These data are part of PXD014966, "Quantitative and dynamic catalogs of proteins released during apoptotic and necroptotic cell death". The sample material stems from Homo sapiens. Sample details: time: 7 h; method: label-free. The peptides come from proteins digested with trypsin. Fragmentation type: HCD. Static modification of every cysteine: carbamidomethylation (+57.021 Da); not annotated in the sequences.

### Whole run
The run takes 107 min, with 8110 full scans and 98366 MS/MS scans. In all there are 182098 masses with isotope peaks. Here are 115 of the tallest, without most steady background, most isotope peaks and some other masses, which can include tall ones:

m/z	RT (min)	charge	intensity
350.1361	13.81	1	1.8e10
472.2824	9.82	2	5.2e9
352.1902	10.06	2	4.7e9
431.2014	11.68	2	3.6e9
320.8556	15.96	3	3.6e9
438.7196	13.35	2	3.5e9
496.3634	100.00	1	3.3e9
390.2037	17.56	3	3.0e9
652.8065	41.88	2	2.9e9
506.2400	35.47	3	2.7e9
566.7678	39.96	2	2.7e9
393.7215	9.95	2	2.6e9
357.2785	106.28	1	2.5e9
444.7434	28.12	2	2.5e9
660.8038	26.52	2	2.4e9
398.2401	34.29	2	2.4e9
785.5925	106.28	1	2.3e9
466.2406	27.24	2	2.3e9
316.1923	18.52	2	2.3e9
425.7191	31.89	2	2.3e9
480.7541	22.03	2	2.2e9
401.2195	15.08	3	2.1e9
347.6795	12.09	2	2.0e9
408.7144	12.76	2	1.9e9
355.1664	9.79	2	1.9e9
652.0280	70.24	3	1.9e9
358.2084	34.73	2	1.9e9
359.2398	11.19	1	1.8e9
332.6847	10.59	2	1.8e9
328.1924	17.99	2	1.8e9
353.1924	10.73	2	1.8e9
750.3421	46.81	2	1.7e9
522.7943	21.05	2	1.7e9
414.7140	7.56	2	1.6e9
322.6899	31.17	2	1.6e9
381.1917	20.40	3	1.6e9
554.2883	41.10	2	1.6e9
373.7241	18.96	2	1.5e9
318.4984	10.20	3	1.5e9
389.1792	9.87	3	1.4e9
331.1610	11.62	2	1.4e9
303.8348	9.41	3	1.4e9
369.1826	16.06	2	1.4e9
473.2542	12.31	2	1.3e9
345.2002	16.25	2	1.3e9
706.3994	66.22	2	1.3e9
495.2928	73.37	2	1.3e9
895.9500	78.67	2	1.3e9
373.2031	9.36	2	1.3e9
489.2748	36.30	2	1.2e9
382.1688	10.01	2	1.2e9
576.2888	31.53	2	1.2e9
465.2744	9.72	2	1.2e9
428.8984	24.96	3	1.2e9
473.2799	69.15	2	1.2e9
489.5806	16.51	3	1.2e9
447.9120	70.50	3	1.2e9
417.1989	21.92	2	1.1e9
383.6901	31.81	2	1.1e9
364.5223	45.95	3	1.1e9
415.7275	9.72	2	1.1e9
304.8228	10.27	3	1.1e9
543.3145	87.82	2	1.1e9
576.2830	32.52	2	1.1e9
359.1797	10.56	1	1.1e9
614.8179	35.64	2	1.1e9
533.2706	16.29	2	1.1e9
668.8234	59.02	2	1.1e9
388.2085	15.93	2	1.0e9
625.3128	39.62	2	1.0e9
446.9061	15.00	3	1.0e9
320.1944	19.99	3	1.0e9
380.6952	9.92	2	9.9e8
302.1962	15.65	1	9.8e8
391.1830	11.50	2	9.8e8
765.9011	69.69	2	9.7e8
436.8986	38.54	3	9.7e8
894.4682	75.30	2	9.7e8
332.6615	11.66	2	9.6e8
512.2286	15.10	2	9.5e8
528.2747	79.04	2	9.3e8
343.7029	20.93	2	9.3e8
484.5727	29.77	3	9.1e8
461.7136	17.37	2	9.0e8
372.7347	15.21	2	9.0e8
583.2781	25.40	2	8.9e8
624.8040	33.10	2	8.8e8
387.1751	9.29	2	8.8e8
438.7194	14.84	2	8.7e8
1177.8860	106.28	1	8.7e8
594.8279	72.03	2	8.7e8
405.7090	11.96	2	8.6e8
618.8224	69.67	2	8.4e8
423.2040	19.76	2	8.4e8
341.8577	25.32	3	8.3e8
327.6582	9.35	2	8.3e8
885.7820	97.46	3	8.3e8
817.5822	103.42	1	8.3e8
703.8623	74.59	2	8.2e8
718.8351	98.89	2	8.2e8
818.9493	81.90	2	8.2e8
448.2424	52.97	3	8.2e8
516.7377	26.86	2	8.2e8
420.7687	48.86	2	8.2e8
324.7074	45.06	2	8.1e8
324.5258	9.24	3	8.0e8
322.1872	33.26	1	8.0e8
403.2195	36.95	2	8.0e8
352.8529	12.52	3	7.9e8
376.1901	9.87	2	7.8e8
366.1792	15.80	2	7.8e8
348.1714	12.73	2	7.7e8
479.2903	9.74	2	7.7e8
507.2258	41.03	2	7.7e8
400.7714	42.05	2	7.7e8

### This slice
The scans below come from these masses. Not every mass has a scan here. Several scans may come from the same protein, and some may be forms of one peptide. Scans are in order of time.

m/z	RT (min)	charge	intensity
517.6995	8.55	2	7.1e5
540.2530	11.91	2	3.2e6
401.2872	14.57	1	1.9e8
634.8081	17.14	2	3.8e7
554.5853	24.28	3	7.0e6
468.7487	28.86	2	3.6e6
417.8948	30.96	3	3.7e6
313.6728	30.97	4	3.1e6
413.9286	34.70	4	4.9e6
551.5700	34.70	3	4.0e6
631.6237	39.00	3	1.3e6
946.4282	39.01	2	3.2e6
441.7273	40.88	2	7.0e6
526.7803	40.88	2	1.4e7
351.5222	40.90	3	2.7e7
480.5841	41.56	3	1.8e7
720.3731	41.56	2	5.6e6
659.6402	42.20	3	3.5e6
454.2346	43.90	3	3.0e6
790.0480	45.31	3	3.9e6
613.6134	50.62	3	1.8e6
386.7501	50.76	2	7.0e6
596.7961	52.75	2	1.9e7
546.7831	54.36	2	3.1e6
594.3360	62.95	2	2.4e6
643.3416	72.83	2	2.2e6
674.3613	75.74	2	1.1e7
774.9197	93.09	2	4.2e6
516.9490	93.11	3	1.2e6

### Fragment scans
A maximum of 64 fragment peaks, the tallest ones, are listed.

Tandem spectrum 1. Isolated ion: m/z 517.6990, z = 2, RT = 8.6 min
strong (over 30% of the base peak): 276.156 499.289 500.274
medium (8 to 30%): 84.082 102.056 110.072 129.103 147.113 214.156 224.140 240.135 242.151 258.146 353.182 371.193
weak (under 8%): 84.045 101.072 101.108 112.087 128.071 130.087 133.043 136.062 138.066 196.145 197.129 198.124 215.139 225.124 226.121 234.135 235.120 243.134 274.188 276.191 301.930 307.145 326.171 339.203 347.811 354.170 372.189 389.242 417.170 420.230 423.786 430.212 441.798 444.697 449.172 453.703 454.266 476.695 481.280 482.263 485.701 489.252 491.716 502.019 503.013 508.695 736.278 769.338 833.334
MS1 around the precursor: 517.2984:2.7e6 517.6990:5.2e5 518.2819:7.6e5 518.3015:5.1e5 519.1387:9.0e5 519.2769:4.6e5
Ions assigned: E-H2O immonium 84.045 | K-NH3 immonium 84.082 | K immonium 101.108 | E immonium 102.056 | H immonium 110.072 | y1-H2O 129.103 | y1-NH3 130.087 | y1 147.113 | b2 235.120 | y7-CH4SO 2+ 417.170 | y7 2+ 449.172 | precursor-CH4SO 2+ 485.701 | precursor-H2O 2+ 508.695 | y6-CH4SO 736.278 | y7-CH4SO 833.334
Best match: HPDDEM[+15.9949]M[+15.9949]K
Confidence in the match: 0.90
Source protein: Cartilage-associated protein (CRTAP, O75718)

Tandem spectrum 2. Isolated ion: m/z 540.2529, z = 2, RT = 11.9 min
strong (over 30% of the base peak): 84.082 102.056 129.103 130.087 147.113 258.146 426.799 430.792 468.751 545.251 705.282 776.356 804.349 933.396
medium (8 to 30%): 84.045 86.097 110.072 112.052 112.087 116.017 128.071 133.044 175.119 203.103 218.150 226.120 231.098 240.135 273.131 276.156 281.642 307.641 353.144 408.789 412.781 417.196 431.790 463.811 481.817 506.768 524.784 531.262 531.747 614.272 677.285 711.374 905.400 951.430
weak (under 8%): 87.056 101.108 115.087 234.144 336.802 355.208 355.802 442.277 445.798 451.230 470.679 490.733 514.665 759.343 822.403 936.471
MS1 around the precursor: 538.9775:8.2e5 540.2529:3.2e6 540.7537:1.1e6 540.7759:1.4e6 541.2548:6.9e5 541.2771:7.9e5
Ions assigned: E-H2O immonium 84.045 | K-NH3 immonium 84.082 | K immonium 101.108 | E immonium 102.056 | R-NH3 immonium 112.087 | y1-H2O 129.103 | y1-NH3 130.087 | C(cam) immonium 133.044 | y1 147.113 | y2-H2O 258.146 | b4 2+ 273.131 | y2 276.156 | b5 2+ 353.144 | b3 417.196 | b4 545.251 | a5 677.285 | b5 705.282 | a6 776.356 | b6 804.349 | a7 905.400 | b7 933.396
Best match: RMEQCVEK
Confidence in the match: 0.99
Source protein: Ras-related protein Rab-27B (RAB27B, O00194)

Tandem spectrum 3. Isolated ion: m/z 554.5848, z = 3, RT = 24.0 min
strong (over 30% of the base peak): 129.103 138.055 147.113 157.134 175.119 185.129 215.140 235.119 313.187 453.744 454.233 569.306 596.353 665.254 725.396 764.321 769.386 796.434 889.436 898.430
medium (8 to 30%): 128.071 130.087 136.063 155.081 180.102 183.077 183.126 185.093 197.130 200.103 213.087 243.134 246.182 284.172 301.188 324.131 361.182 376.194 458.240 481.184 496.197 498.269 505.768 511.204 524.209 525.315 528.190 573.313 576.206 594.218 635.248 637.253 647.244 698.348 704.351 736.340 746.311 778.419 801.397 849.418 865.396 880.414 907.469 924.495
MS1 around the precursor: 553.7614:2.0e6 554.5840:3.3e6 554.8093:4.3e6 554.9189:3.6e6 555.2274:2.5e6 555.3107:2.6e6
Ions assigned: y1-H2O 129.103 | y1-NH3 130.087 | y1 147.113 | b2 235.119 | y2 246.182 | int(EGH) 324.131 | y7-H2O 2+ 376.194 | y5 569.306 | b5-H2O 576.206 | b5 594.218 | b6-H2O 647.244 | b6 665.254 | y6 698.348 | b7-H2O 746.311 | b7 764.321 | y7 769.386 | y8-H2O 880.414 | y8 898.430
Best match: HPDEDAVEAEGHEVK
Confidence in the match: 0.99
Source protein: Serine/threonine-protein phosphatase 4 regulatory subunit 2 (PPP4R2, Q9NY27)
Probable co-eluting peptide: LAQAEAAGLHK [z=2] - b2 185.129 | y2 284.172 | b3 313.187 | y5 525.315 | y6 596.353 | y7 725.396 | y8 796.434 | y9 924.495

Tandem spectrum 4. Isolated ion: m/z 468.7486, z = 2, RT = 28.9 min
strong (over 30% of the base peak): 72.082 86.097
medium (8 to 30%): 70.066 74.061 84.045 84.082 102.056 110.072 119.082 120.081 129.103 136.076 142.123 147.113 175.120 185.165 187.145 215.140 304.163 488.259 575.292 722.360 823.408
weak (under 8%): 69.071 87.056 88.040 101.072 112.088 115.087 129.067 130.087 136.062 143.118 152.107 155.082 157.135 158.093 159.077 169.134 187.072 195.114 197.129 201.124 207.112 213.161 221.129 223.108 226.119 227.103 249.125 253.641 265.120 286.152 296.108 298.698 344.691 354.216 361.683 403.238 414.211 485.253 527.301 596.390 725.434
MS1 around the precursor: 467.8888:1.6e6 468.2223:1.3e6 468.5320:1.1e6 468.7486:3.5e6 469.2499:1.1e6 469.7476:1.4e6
Ions assigned: T immonium 74.061 | Q-NH3 immonium 84.045 | L/I immonium 86.097 | Q immonium 101.072 | R-NH3 immonium 112.088 | F immonium 120.081 | y1-NH3 158.093 | y1 175.120 | a2 187.145 | b2-H2O 197.129 | b2 215.140 | int(TF-CO) 221.129 | int(TF) 249.125 | y2-NH3 286.152 | y6 2+ 361.683 | y3-NH3 414.211 | y4 488.259 | y5 575.292 | y6 722.360 | y7 823.408
Best match: ITFSGQQR
Confidence in the match: 0.99
Source protein: Sortilin-related receptor (SORL1, Q92673)

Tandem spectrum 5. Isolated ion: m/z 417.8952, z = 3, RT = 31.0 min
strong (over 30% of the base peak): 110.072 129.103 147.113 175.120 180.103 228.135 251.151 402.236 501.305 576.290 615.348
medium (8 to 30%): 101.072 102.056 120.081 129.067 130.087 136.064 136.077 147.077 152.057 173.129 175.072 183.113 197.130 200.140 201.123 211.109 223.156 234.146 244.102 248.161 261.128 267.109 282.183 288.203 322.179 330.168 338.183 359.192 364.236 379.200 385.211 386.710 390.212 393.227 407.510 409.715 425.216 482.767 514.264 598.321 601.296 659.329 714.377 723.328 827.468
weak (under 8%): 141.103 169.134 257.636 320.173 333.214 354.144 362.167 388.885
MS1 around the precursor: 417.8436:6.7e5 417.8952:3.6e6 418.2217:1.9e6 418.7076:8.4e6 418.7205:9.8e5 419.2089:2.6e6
Ions assigned: E immonium 102.056 | H immonium 110.072 | y1-H2O 129.103 | y1-NH3 130.087 | a2 147.077 | y1 147.113 | b2 175.072 | y3-H2O 2+ 180.103 | y2 248.161 | y4 2+ 257.636 | int(SLH-H2O) 320.173 | y8 3+ 322.179 | int(SLH) 338.183 | int(SHE) 354.144 | y3-H2O 359.192 | int(LHL) 364.236 | y10 3+ 388.885 | b4 425.216 | y8 2+ 482.767 | y4 514.264 | y5 601.296 | y6 714.377 | y7 827.468
Best match: SSLHLLSHETK
Confidence in the match: 0.99
Source protein: Centrosomal protein 43 (CEP43, O95684)

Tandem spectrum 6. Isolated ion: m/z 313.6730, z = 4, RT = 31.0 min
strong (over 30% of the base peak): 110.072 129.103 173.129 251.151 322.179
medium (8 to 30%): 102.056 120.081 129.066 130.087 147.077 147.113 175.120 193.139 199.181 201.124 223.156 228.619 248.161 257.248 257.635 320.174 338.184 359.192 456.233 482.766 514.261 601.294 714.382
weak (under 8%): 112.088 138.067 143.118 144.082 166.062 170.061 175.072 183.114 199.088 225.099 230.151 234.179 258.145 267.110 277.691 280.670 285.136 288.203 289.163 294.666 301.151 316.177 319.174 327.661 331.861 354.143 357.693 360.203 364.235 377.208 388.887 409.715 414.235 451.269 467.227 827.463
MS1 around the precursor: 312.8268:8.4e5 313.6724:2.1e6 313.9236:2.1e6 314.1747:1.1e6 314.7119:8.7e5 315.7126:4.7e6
The same neutral mass as scan 5, in a different charge state and at about the same time. Recurring here: that scan's y4, y4 2+, y5, y6, y7, y8 2+, y8 3+ and y10 3+.
Ions assigned: E immonium 102.056 | H immonium 110.072 | y1-H2O 129.103 | y1-NH3 130.087 | a2 147.077 | y1 147.113 | int(SL-CO) 173.129 | b2 175.072 | int(SL-H2O) 183.114 | int(SL) 201.124 | int(LH-CO) 223.156 | int(SH) 225.099 | y2-H2O 230.151 | y2 248.161 | int(LH) 251.151 | y4 2+ 257.635 | int(HE) 267.110 | y5 2+ 301.151 | int(SLH-H2O) 320.174 | y8 3+ 322.179 | int(SLH) 338.184 | int(SHE) 354.143 | y6 2+ 357.693 | y3-H2O 359.192 | int(LHL) 364.235 | y3 377.208 | y10 3+ 388.887 | y7 2+ 414.235 | int(SLHL) 451.269 | int(LSHE) 467.227 | y8 2+ 482.766 | y4 514.261 | y5 601.294 | y6 714.382 | y7 827.463
Best match: SSLHLLSHETK
Confidence in the match: 0.99
Source protein: Centrosomal protein 43 (CEP43, O95684)

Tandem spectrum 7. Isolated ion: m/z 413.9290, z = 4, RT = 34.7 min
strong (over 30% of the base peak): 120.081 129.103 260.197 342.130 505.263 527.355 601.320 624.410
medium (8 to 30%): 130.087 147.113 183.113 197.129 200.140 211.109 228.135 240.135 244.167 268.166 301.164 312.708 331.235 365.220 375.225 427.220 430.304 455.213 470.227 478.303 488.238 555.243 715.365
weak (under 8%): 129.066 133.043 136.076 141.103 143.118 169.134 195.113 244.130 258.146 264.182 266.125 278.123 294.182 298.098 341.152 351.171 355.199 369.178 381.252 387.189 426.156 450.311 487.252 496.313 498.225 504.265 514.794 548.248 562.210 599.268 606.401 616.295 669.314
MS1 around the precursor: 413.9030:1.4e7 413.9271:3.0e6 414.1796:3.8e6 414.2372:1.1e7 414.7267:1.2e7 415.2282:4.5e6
Ions assigned: F immonium 120.081 | y1-H2O 129.103 | y1-NH3 130.087 | a1 133.043 | y1 147.113 | y2 244.167 | y3-NH3 355.199 | y11 3+ 498.225 | b4-NH3 562.210 | y5 669.314
Best match: CDRFEFECHQPK
Confidence in the match: 0.90
Source protein: Sortilin-related receptor (SORL1, Q92673)
Probable co-eluting peptide: KEETQPPVALK [z=3] - b2 258.146 | y2 260.197 | y3 331.235 | b3 387.189 | y4 430.304 | b4 488.238 | y5 527.355 | b5 616.295 | y6 624.410

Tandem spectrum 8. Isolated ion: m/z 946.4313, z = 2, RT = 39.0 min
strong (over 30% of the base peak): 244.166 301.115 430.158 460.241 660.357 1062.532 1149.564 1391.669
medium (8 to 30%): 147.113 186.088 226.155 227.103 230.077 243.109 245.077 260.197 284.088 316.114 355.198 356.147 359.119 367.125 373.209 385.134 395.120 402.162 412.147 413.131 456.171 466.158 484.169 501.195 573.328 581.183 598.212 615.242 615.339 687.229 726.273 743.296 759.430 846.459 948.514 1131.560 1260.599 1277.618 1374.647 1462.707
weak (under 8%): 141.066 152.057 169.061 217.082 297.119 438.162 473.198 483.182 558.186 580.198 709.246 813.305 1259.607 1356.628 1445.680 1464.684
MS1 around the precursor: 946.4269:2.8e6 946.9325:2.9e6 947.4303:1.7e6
Ions assigned: y1 147.113 | b2-NH3 169.061 | b2 186.088 | int(DT) 217.082 | y2-H2O 226.155 | int(EP) 227.103 | int(ND) 230.077 | int(NQ) 243.109 | y2 244.166 | int(DE) 245.077 | b3-NH3 284.088 | b3 301.115 | int(DEA) 316.114 | y3-H2O 355.198 | int(NDE) 359.119 | y3 373.209 | a4 402.162 | b4-H2O 412.147 | b4-NH3 413.131 | b4 430.158 | y4 460.241 | a5 473.198 | b5-H2O 483.182 | b5-NH3 484.169 | b5 501.195 | y5 573.328 | b6-NH3 598.212 | b6 615.242 | y6 660.357 | b7-NH3 726.273 | b7 743.296 | y7 759.430 | b8-NH3 813.305 | y8 846.459 | y10 1062.532 | y11-H2O 1131.560 | y11 1149.564 | y12-H2O 1259.607 | y12-NH3 1260.599 | y12 1277.618 | y13-NH3 1374.647 | y13 1391.669 | y14-NH3 1445.680 | y14 1462.707
Best match: ANDEANQSDTSVSLSEPK
Confidence in the match: 0.99
Source protein: Centrosomal protein 43 (CEP43, O95684)

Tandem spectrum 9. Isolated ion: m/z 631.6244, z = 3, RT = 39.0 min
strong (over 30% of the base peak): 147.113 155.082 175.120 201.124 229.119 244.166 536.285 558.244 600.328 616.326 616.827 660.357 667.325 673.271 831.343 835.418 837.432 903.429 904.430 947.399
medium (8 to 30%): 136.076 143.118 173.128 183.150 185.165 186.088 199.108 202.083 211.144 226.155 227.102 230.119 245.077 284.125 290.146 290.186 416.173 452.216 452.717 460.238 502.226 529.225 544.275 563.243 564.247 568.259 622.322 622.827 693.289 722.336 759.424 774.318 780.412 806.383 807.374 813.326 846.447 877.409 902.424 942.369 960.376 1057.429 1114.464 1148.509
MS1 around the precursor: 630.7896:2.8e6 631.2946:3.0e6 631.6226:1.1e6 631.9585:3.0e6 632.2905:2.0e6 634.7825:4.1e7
Ions assigned: y1 147.113 | b2 186.088 | y2-H2O 226.155 | y2 244.166 | y4 460.238 | y6 660.357 | y7 759.424 | y8 846.447
Best match: ANDEANQSDTSVSLSEPK with an M+1 precursor
Confidence in the match: 0.90
Source protein: Centrosomal protein 43 (CEP43, O95684)

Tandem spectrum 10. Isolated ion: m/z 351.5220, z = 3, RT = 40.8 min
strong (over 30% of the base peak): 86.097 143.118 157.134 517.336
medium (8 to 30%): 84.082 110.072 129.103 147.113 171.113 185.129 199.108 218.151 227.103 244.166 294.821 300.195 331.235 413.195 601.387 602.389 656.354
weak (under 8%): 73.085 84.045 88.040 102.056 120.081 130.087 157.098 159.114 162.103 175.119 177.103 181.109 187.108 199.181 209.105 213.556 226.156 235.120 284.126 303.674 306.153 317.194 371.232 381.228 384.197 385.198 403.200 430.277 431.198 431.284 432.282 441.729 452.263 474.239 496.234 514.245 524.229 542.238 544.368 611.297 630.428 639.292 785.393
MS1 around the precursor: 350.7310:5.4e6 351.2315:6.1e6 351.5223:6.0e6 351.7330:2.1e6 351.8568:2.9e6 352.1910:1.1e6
Ions assigned: E-H2O immonium 84.045 | K-NH3 immonium 84.082 | L/I immonium 86.097 | E immonium 102.056 | H immonium 110.072 | F immonium 120.081 | y1-H2O 129.103 | y1-NH3 130.087 | a2 143.118 | y1 147.113 | b2 171.113 | int(AH-CO) 181.109 | int(PE-CO) 199.108 | int(AH) 209.105 | y2-H2O 226.156 | int(PE) 227.103 | int(HP) 235.120 | y2 244.166 | int(PEG) 284.126 | y8 3+ 294.821 | y3 381.228 | y7-H2O 2+ 384.197 | int(GFAH) 413.195 | y8 2+ 441.729 | y4 452.263 | int(PEGFAH) 639.292 | y6 656.354 | y7 785.393
Best match: GLPEGFAHPK
Confidence in the match: 0.99
Source protein: Sulfide:quinone oxidoreductase, mitochondrial (SQOR, Q9Y6N5)

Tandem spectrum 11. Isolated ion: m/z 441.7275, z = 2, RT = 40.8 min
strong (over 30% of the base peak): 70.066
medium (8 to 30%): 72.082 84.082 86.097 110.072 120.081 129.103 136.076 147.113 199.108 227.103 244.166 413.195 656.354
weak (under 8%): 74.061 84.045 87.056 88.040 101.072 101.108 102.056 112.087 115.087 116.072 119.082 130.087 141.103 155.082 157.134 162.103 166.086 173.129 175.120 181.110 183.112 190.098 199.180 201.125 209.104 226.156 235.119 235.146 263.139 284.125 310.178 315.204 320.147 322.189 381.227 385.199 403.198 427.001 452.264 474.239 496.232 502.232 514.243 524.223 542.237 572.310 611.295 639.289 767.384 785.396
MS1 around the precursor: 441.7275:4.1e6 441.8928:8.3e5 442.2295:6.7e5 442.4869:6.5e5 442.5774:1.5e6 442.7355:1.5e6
Relative to scan 10, the neutral mass is about 170.10 Da lighter. The two peak together, so the shorter may have broken off the longer in the ion source. Shared peaks include that scan's y1, y2, y3, y4, y6 and y7.
Ions assigned: P immonium 70.066 | E-H2O immonium 84.045 | K-NH3 immonium 84.082 | K immonium 101.108 | E immonium 102.056 | H immonium 110.072 | F immonium 120.081 | y1-H2O 129.103 | y1-NH3 130.087 | y1 147.113 | int(AH-CO) 181.110 | a2 199.108 | int(AH) 209.104 | y2-H2O 226.156 | b2 227.103 | int(HP) 235.119 | y2 244.166 | b3 284.125 | b6 2+ 320.147 | y3 381.227 | int(GFAH) 413.195 | y4 452.264 | a5 474.239 | b5 502.232 | a6 611.295 | b6 639.289 | y6 656.354 | y7-H2O 767.384 | y7 785.396
Best match: PEGFAHPK
Confidence in the match: 0.99
Source protein: Sulfide:quinone oxidoreductase, mitochondrial (SQOR, Q9Y6N5)

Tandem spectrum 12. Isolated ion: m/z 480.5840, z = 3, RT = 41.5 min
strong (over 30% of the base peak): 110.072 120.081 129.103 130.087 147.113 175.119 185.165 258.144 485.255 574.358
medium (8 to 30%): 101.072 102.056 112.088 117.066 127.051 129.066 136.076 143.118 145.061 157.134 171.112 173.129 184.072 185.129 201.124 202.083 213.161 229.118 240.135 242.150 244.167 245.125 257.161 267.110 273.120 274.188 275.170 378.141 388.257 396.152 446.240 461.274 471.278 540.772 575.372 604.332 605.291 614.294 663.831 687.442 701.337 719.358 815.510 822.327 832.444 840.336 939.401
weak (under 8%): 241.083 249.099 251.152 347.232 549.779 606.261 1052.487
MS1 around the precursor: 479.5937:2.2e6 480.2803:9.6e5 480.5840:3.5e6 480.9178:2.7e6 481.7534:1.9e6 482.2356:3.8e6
Ions assigned: Q immonium 101.072 | E immonium 102.056 | H immonium 110.072 | y1-H2O 129.103 | y1-NH3 130.087 | y1 147.113 | a2 185.165 | b2 213.161 | y2-H2O 257.161 | y2-NH3 258.144 | y2 275.170 | int(EEH-H2O) 378.141 | y3 388.257 | int(EEH) 396.152 | y8 2+ 485.255 | y9-H2O 2+ 540.772 | y9 2+ 549.779 | y5 604.332 | y10-H2O 2+ 605.291 | y10 2+ 614.294 | y11 2+ 663.831 | y6 719.358 | y7 832.444 | b9 1052.487
Best match: LVEEHLDSEIQK
Confidence in the match: 0.99
Source protein: Thioredoxin domain-containing protein 9 (TXNDC9, O14530)

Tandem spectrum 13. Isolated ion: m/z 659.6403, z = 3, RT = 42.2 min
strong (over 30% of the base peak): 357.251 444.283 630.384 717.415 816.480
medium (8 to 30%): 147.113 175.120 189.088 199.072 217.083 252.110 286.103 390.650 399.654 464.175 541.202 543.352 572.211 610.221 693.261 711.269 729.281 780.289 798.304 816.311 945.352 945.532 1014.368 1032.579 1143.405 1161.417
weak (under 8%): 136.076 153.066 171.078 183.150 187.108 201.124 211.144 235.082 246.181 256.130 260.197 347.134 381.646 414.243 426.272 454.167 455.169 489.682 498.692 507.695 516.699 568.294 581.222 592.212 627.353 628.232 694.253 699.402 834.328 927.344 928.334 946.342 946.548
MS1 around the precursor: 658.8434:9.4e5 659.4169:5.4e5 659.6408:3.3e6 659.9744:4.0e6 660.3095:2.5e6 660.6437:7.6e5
Ions assigned: y1 147.113 | int(ST-H2O) 171.078 | int(PL-CO) 183.150 | int(VS) 187.108 | int(ST) 189.088 | int(SE-H2O) 199.072 | int(PL) 211.144 | int(SE) 217.083 | b2-NH3 235.082 | b2 252.110 | y2 260.197 | y3 357.251 | b8-H2O 2+ 399.654 | y4-H2O 426.272 | y4 444.283 | b4 454.167 | b9-H2O 2+ 464.175 | b10-H2O 2+ 507.695 | b10 2+ 516.699 | b5 541.202 | y5 543.352 | b11-H2O 2+ 572.211 | b11 2+ 581.222 | b6-H2O 610.221 | b6 628.232 | y6 630.384 | y7-H2O 699.402 | b7-H2O 711.269 | y7 717.415 | b7 729.281 | b8-H2O 798.304 | b8 816.311 | y8 816.480 | b9-H2O 927.344 | b9-NH3 928.334 | b9 945.352 | y9 945.532 | b10-H2O 1014.368
Best match: NHSDSSTSESEVSSVSPLK
Confidence in the match: 0.99
Source protein: Serine/threonine-protein phosphatase 4 regulatory subunit 2 (PPP4R2, Q9NY27)

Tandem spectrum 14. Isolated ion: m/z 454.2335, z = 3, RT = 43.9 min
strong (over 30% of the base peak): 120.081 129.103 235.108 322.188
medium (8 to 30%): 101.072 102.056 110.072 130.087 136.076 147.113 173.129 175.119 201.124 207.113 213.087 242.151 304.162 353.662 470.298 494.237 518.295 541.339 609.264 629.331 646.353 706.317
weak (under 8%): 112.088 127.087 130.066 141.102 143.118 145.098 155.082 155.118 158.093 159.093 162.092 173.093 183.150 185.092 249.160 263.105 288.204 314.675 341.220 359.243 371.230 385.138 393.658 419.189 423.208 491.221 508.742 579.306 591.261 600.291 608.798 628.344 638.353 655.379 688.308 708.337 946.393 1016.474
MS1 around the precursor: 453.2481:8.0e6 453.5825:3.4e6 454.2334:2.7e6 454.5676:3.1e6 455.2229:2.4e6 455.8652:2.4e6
Ions assigned: E immonium 102.056 | R-NH3 immonium 112.088 | F immonium 120.081 | y1-NH3 158.093 | y1 175.119 | int(PD-CO) 185.092 | int(PD) 213.087 | int(DF-CO) 235.108 | int(DF) 263.105 | y2 322.188 | y6 2+ 353.662 | b3 371.230 | int(PDGD) 385.138 | b4 470.298 | y4 494.237 | b5 541.339 | y5 609.264 | b6-NH3 638.353 | b6 655.379 | y6-H2O 688.308 | y6 706.317
Best match: KIEVANPDGDFR
Confidence in the match: 0.99
Source protein: Sortilin-related receptor (SORL1, Q92673)

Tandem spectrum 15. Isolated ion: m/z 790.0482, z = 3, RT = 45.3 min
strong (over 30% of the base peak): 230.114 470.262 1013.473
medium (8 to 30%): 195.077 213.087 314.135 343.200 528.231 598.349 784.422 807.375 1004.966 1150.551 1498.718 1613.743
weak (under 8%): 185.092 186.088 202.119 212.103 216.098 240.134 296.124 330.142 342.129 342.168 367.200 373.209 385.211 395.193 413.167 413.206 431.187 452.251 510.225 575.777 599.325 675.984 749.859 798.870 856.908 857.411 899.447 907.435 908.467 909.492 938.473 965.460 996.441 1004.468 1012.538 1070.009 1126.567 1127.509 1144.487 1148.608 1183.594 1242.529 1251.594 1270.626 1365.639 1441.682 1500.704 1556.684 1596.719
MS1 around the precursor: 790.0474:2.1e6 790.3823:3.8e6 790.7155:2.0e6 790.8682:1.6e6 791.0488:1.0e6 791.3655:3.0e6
Ions assigned: a2 202.119 | b2-H2O 212.103 | b2-NH3 213.087 | b2 230.114 | int(PDT-H2O) 296.124 | int(PDT) 314.135 | b3 343.200 | y3 373.209 | int(PDTV) 413.206 | y4-H2O 452.251 | y4 470.262 | int(PDTVN[+0.9840]) 528.231 | y5 598.349 | y20 3+ 675.984 | y15 2+ 749.859 | y7 784.422 | y16-NH3 2+ 798.870 | y16 2+ 807.375 | y17 2+ 856.908 | y17 2+ isotope 857.411 | y8 899.447 | y18 2+ 907.435 | y20-H2O 2+ 1004.468 | y20-NH3 2+ 1004.966 | y9 1012.538 | y20 2+ 1013.473 | y21 2+ 1070.009 | y10 1126.567 | y11 1183.594 | y12 1270.626 | y14 1441.682 | y15 1498.718 | y16-NH3 1596.719 | y16 1613.743
Best match: TQIPDTVN[+0.9840]GGNSGNLDGEKPPEK
Confidence in the match: 0.99
Source protein: Ras-related protein Rab-27B (RAB27B, O00194)

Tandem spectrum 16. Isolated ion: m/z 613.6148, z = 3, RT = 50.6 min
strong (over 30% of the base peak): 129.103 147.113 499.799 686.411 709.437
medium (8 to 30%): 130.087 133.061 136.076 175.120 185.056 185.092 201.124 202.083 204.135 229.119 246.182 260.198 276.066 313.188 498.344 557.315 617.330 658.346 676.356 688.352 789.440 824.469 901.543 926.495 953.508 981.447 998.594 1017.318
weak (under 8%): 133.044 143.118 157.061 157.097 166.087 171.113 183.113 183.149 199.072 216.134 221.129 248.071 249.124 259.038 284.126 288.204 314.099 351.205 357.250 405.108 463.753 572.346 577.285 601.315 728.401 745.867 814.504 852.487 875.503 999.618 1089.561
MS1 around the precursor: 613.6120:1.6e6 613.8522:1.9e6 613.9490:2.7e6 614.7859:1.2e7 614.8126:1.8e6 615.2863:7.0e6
Ions assigned: y1-H2O 129.103 | y1-NH3 130.087 | Y immonium 136.076 | y1 147.113 | b2-NH3 185.056 | b2 202.083 | y2 246.182 | y8 2+ 463.753 | y5 577.285 | y6-H2O 658.346 | y6 676.356 | y13 2+ 688.352 | y14 2+ 745.867 | y7 789.440 | y8 926.495 | y9 1089.561
Best match: SNM[+15.9949]DGSAAYHLVSEDVK
Confidence in the match: 0.99
Source protein: Sortilin-related receptor (SORL1, Q92673)

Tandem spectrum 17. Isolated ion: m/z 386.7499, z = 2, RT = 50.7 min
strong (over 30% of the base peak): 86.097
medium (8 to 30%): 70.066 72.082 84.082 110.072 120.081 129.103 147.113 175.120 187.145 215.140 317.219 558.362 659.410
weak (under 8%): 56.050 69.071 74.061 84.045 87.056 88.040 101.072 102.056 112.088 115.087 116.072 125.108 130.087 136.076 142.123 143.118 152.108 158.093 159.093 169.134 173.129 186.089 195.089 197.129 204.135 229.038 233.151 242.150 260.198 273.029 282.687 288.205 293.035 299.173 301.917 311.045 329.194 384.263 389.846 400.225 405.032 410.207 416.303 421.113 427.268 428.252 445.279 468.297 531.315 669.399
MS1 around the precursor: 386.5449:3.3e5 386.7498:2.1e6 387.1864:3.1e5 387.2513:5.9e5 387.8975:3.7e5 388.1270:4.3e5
Ions assigned: T immonium 74.061 | Q-NH3 immonium 84.045 | K-NH3 immonium 84.082 | L/I immonium 86.097 | Q immonium 101.072 | y1-H2O 129.103 | y1-NH3 130.087 | y1 147.113 | int(QG-CO) 158.093 | int(QG) 186.089 | a2 187.145 | b2-H2O 197.129 | b2 215.140 | int(IQ) 242.150 | y2 260.198 | int(IQG) 299.173 | y3 317.219 | y4-H2O 427.268 | y4-NH3 428.252 | y4 445.279 | y5 558.362 | y6 659.410
Best match: LTIQGLK
Confidence in the match: 0.95
Source protein: Aconitate hydratase, mitochondrial (ACO2, Q99798) (or a close relative)

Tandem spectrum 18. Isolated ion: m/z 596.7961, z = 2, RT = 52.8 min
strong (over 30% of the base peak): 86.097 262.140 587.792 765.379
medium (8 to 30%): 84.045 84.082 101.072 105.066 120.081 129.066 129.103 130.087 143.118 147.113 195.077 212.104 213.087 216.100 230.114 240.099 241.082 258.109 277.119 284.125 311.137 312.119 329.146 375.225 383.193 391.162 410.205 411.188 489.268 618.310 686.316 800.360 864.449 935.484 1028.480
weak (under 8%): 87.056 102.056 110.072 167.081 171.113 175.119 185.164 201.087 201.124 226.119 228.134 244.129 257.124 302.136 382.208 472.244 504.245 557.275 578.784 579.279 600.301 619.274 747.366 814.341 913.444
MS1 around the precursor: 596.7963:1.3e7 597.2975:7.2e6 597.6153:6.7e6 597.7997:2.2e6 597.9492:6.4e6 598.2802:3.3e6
Ions assigned: E-H2O immonium 84.045 | K-NH3 immonium 84.082 | L/I immonium 86.097 | N immonium 87.056 | a1 101.072 | E immonium 102.056 | F immonium 120.081 | y1-H2O 129.103 | y1-NH3 130.087 | int(AV-CO) 143.118 | y1 147.113 | int(AV) 171.113 | int(EA) 201.087 | int(NL) 228.134 | a2 230.114 | b2-H2O 240.099 | b2-NH3 241.082 | y2-H2O 244.129 | b2 258.109 | y2 262.140 | int(FE) 277.119 | b3-H2O 311.137 | b3-NH3 312.119 | b3 329.146 | y3 375.225 | y6 2+ 383.193 | int(FEN) 391.162 | b4-H2O 410.205 | b4-NH3 411.188 | y4-NH3 472.244 | y4 489.268 | int(FENL) 504.245 | b5-H2O 557.275 | precursor-H2O 2+ 587.792 | y5-H2O 600.301 | y5 618.310 | b6-H2O 686.316 | y6-H2O 747.366 | y6 765.379 | b7-H2O 800.360 | y7 864.449 | b8-H2O 913.444 | y8 935.484
Best match: QEAVFENLDK
Confidence in the match: 0.99
Source protein: Sulfide:quinone oxidoreductase, mitochondrial (SQOR, Q9Y6N5)

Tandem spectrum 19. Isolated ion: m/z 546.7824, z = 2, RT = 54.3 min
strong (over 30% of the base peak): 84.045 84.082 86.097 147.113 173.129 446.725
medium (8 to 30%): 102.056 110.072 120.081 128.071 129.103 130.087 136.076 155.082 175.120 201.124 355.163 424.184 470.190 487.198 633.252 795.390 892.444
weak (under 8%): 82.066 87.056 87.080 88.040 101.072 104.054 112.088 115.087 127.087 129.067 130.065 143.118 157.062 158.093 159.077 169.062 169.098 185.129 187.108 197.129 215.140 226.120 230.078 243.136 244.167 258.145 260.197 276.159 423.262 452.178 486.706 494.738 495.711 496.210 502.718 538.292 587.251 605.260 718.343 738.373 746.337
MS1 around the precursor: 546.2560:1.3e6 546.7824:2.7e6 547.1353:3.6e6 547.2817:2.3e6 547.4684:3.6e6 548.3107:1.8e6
Ions assigned: E-H2O immonium 84.045 | K-NH3 immonium 84.082 | L/I immonium 86.097 | D immonium 88.040 | int(GA-CO) 101.072 | E immonium 102.056 | int(PG-CO) 127.087 | int(GA) 129.067 | y1-H2O 129.103 | y1-NH3 130.087 | Y immonium 136.076 | y1 147.113 | int(PG) 155.082 | a2 173.129 | b2 201.124 | int(PGA) 226.120 | y2 260.197 | int(PGAE) 355.163 | y3 423.262 | y8 2+ 446.725 | int(PGAED) 470.190 | y4 538.292 | int(PGAEDY) 633.252 | y6 738.373 | y7 795.390 | y8 892.444
Best match: SLPGAEDYIK
Confidence in the match: 0.99
Source protein: Cartilage-associated protein (CRTAP, O75718)

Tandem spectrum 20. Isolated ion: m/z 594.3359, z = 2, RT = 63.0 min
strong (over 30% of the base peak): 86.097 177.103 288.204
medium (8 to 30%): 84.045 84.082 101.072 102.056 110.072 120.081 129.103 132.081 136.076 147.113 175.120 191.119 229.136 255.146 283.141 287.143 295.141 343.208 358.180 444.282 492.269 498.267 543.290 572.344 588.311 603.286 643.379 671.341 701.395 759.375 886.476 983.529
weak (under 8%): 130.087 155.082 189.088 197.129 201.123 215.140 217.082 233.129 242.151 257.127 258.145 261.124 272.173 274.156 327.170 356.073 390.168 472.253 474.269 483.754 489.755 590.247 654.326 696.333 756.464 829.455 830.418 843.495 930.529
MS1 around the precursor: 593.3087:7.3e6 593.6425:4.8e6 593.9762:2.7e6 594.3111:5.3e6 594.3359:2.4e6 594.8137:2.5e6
Ions assigned: K-NH3 immonium 84.082 | L/I immonium 86.097 | y1-H2O 129.103 | y1-NH3 130.087 | y1 147.113 | int(LAG) 242.151 | b3 258.145 | b4-H2O 327.170 | y4 444.282 | y6 572.344 | y7 643.379 | y8 756.464 | y9 843.495 | y10 930.529
Best match: SGLSSLAGAPSLK
Confidence in the match: 0.99
Source protein: Centrosomal protein 43 (CEP43, O95684)

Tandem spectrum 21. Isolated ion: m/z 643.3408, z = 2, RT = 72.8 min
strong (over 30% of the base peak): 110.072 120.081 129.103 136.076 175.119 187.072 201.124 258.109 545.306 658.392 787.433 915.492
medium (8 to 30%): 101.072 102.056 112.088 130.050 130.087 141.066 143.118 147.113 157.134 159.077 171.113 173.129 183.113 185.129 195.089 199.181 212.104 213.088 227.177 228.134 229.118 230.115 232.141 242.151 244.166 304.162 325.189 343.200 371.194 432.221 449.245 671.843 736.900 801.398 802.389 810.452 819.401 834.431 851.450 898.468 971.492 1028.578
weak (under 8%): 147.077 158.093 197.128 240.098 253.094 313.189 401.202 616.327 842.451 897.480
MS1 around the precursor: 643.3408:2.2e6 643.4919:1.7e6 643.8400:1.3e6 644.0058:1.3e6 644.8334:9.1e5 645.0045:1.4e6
Ions assigned: Q immonium 101.072 | E immonium 102.056 | R-NH3 immonium 112.088 | int(AL-CO) 157.134 | y1-NH3 158.093 | a2 159.077 | y1 175.119 | int(AL) 185.129 | b2 187.072 | int(II-CO) 199.181 | int(II) 227.177 | a3 230.115 | b3-H2O 240.098 | int(LQ) 242.151 | b3 258.109 | y2 304.162 | int(ALQ) 313.189 | a4 343.200 | b4 371.194 | y3 432.221 | y7-H2O 2+ 449.245 | y4 545.306 | y5 658.392 | y6 787.433 | y7-H2O 897.480 | y7-NH3 898.468 | y7 915.492 | y8 1028.578
Best match: ADALQEIIQER
Confidence in the match: 0.99
Source protein: Sulfide:quinone oxidoreductase, mitochondrial (SQOR, Q9Y6N5)

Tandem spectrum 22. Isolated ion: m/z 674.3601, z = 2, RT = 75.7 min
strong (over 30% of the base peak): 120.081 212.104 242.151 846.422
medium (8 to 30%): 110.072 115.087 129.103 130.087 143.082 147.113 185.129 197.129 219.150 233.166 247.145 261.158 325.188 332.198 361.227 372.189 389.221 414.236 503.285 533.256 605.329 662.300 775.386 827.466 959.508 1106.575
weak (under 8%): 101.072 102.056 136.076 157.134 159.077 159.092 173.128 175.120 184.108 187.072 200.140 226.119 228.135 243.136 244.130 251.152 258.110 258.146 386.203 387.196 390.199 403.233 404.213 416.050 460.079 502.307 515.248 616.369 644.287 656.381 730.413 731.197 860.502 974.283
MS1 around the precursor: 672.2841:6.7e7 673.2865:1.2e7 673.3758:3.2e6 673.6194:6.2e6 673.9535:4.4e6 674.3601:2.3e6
Ions assigned: Q immonium 101.072 | E immonium 102.056 | a2 115.087 | F immonium 120.081 | y1-H2O 129.103 | y1-NH3 130.087 | b2 143.082 | y1 147.113 | int(LA-CO) 157.134 | int(LA) 185.129 | int(VF-CO) 219.150 | b3 242.151 | int(LE) 243.136 | int(VF) 247.145 | int(EQ) 258.110 | y2-H2O 258.146 | int(FLA) 332.198 | a4 361.227 | y3-H2O 386.203 | b4 389.221 | y3 404.213 | b5 502.307 | y4-H2O 515.248 | y4 533.256 | y5-H2O 644.287 | y5 662.300 | y6 775.386 | y7 846.422 | y8 959.508 | y9 1106.575
Best match: AAVFLALEEQEK
Confidence in the match: 0.99
Source protein: Centrosomal protein 43 (CEP43, O95684)

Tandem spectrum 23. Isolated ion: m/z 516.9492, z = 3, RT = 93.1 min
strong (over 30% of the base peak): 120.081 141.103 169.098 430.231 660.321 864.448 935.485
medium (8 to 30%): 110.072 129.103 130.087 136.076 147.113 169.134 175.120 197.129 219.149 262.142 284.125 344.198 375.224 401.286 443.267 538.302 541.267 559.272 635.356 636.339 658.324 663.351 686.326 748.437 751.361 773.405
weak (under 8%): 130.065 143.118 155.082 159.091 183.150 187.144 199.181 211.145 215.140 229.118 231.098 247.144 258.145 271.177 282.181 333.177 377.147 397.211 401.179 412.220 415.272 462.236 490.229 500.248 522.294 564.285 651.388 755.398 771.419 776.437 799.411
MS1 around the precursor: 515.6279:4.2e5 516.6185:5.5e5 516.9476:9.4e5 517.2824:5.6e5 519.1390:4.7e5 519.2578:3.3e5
Ions assigned: F immonium 120.081 | y1-H2O 129.103 | y1-NH3 130.087 | Y immonium 136.076 | y1 147.113 | int(PG) 155.082 | a2 169.134 | int(LT-CO) 187.144 | b2 197.129 | int(LT) 215.140 | int(VF-CO) 219.149 | int(TE) 231.098 | int(VF) 247.144 | y2-H2O 258.145 | int(EPG) 284.125 | y3 333.177 | b3 344.198 | y4-H2O 412.220 | a4 415.272 | y4 430.231 | b4 443.267 | y5-H2O 541.267 | y5 559.272 | a6 635.356 | y6 660.321 | b6 663.351 | a7 748.437 | y7-H2O 755.398 | y7 773.405 | b7 776.437
Best match: PVFVYGLLTEPGEK
Confidence in the match: 0.99
Source protein: Sortilin-related receptor (SORL1, Q92673)

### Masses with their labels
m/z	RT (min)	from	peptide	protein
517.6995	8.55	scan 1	HPDDEM[+15.9949]M[+15.9949]K	CRTAP
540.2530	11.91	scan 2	RMEQCVEK	RAB27B
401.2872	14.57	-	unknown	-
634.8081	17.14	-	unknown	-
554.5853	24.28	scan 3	HPDEDAVEAEGHEVK	PPP4R2
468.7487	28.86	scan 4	ITFSGQQR	SORL1
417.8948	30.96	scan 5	SSLHLLSHETK	CEP43
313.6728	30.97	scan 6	SSLHLLSHETK	CEP43
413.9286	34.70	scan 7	CDRFEFECHQPK	SORL1
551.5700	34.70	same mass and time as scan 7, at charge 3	CDRFEFECHQPK	SORL1
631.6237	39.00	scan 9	ANDEANQSDTSVSLSEPK with an M+1 precursor	CEP43
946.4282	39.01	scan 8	ANDEANQSDTSVSLSEPK	CEP43
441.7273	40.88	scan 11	PEGFAHPK	SQOR
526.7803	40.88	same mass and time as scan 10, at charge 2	GLPEGFAHPK	SQOR
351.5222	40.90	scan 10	GLPEGFAHPK	SQOR
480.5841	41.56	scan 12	LVEEHLDSEIQK	TXNDC9
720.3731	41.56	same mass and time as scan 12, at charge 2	LVEEHLDSEIQK	TXNDC9
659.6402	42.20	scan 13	NHSDSSTSESEVSSVSPLK	PPP4R2
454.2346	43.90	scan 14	KIEVANPDGDFR	SORL1
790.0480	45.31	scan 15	TQIPDTVN[+0.9840]GGNSGNLDGEKPPEK	RAB27B
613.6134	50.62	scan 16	SNM[+15.9949]DGSAAYHLVSEDVK	SORL1
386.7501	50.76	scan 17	LTIQGLK	ACO2 (or a close relative)
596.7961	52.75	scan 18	QEAVFENLDK	SQOR
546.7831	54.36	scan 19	SLPGAEDYIK	CRTAP
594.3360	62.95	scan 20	SGLSSLAGAPSLK	CEP43
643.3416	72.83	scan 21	ADALQEIIQER	SQOR
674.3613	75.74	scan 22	AAVFLALEEQEK	CEP43
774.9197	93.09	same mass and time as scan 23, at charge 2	PVFVYGLLTEPGEK	SORL1
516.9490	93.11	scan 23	PVFVYGLLTEPGEK	SORL1

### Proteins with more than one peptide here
- Scans 1 and 19: 2 peptides of Cartilage-associated protein (CRTAP, O75718). These scans cover residues 175-182 and 190-199 of its 401 residues.
- Scans 2 and 15: 2 peptides of Ras-related protein Rab-27B (RAB27B, O00194). These scans cover residues 184-214 of its 218 residues.
- Scans 3 and 13: 2 peptides of Serine/threonine-protein phosphatase 4 regulatory subunit 2 (PPP4R2, Q9NY27). These scans cover residues 211-229 and 232-246 of its 417 residues.
- Scans 4, 7, 14, 16 and 23: 5 peptides of Sortilin-related receptor (SORL1, Q92673). These scans cover residues 580-593, 855-866, 905-921, 946-953 and 1471-1482 of its 2214 residues.
- Scans 5, 6, 8, 9, 20 and 22: 4 peptides of Centrosomal protein 43 (CEP43, O95684). These scans cover residues 39-50, 195-212, 215-225 and 291-303 of its 399 residues.
- Scans 10, 11, 18 and 21: 4 peptides of Sulfide:quinone oxidoreductase, mitochondrial (SQOR, Q9Y6N5). These scans cover residues 156-165, 243-253 and 271-280 of its 450 residues.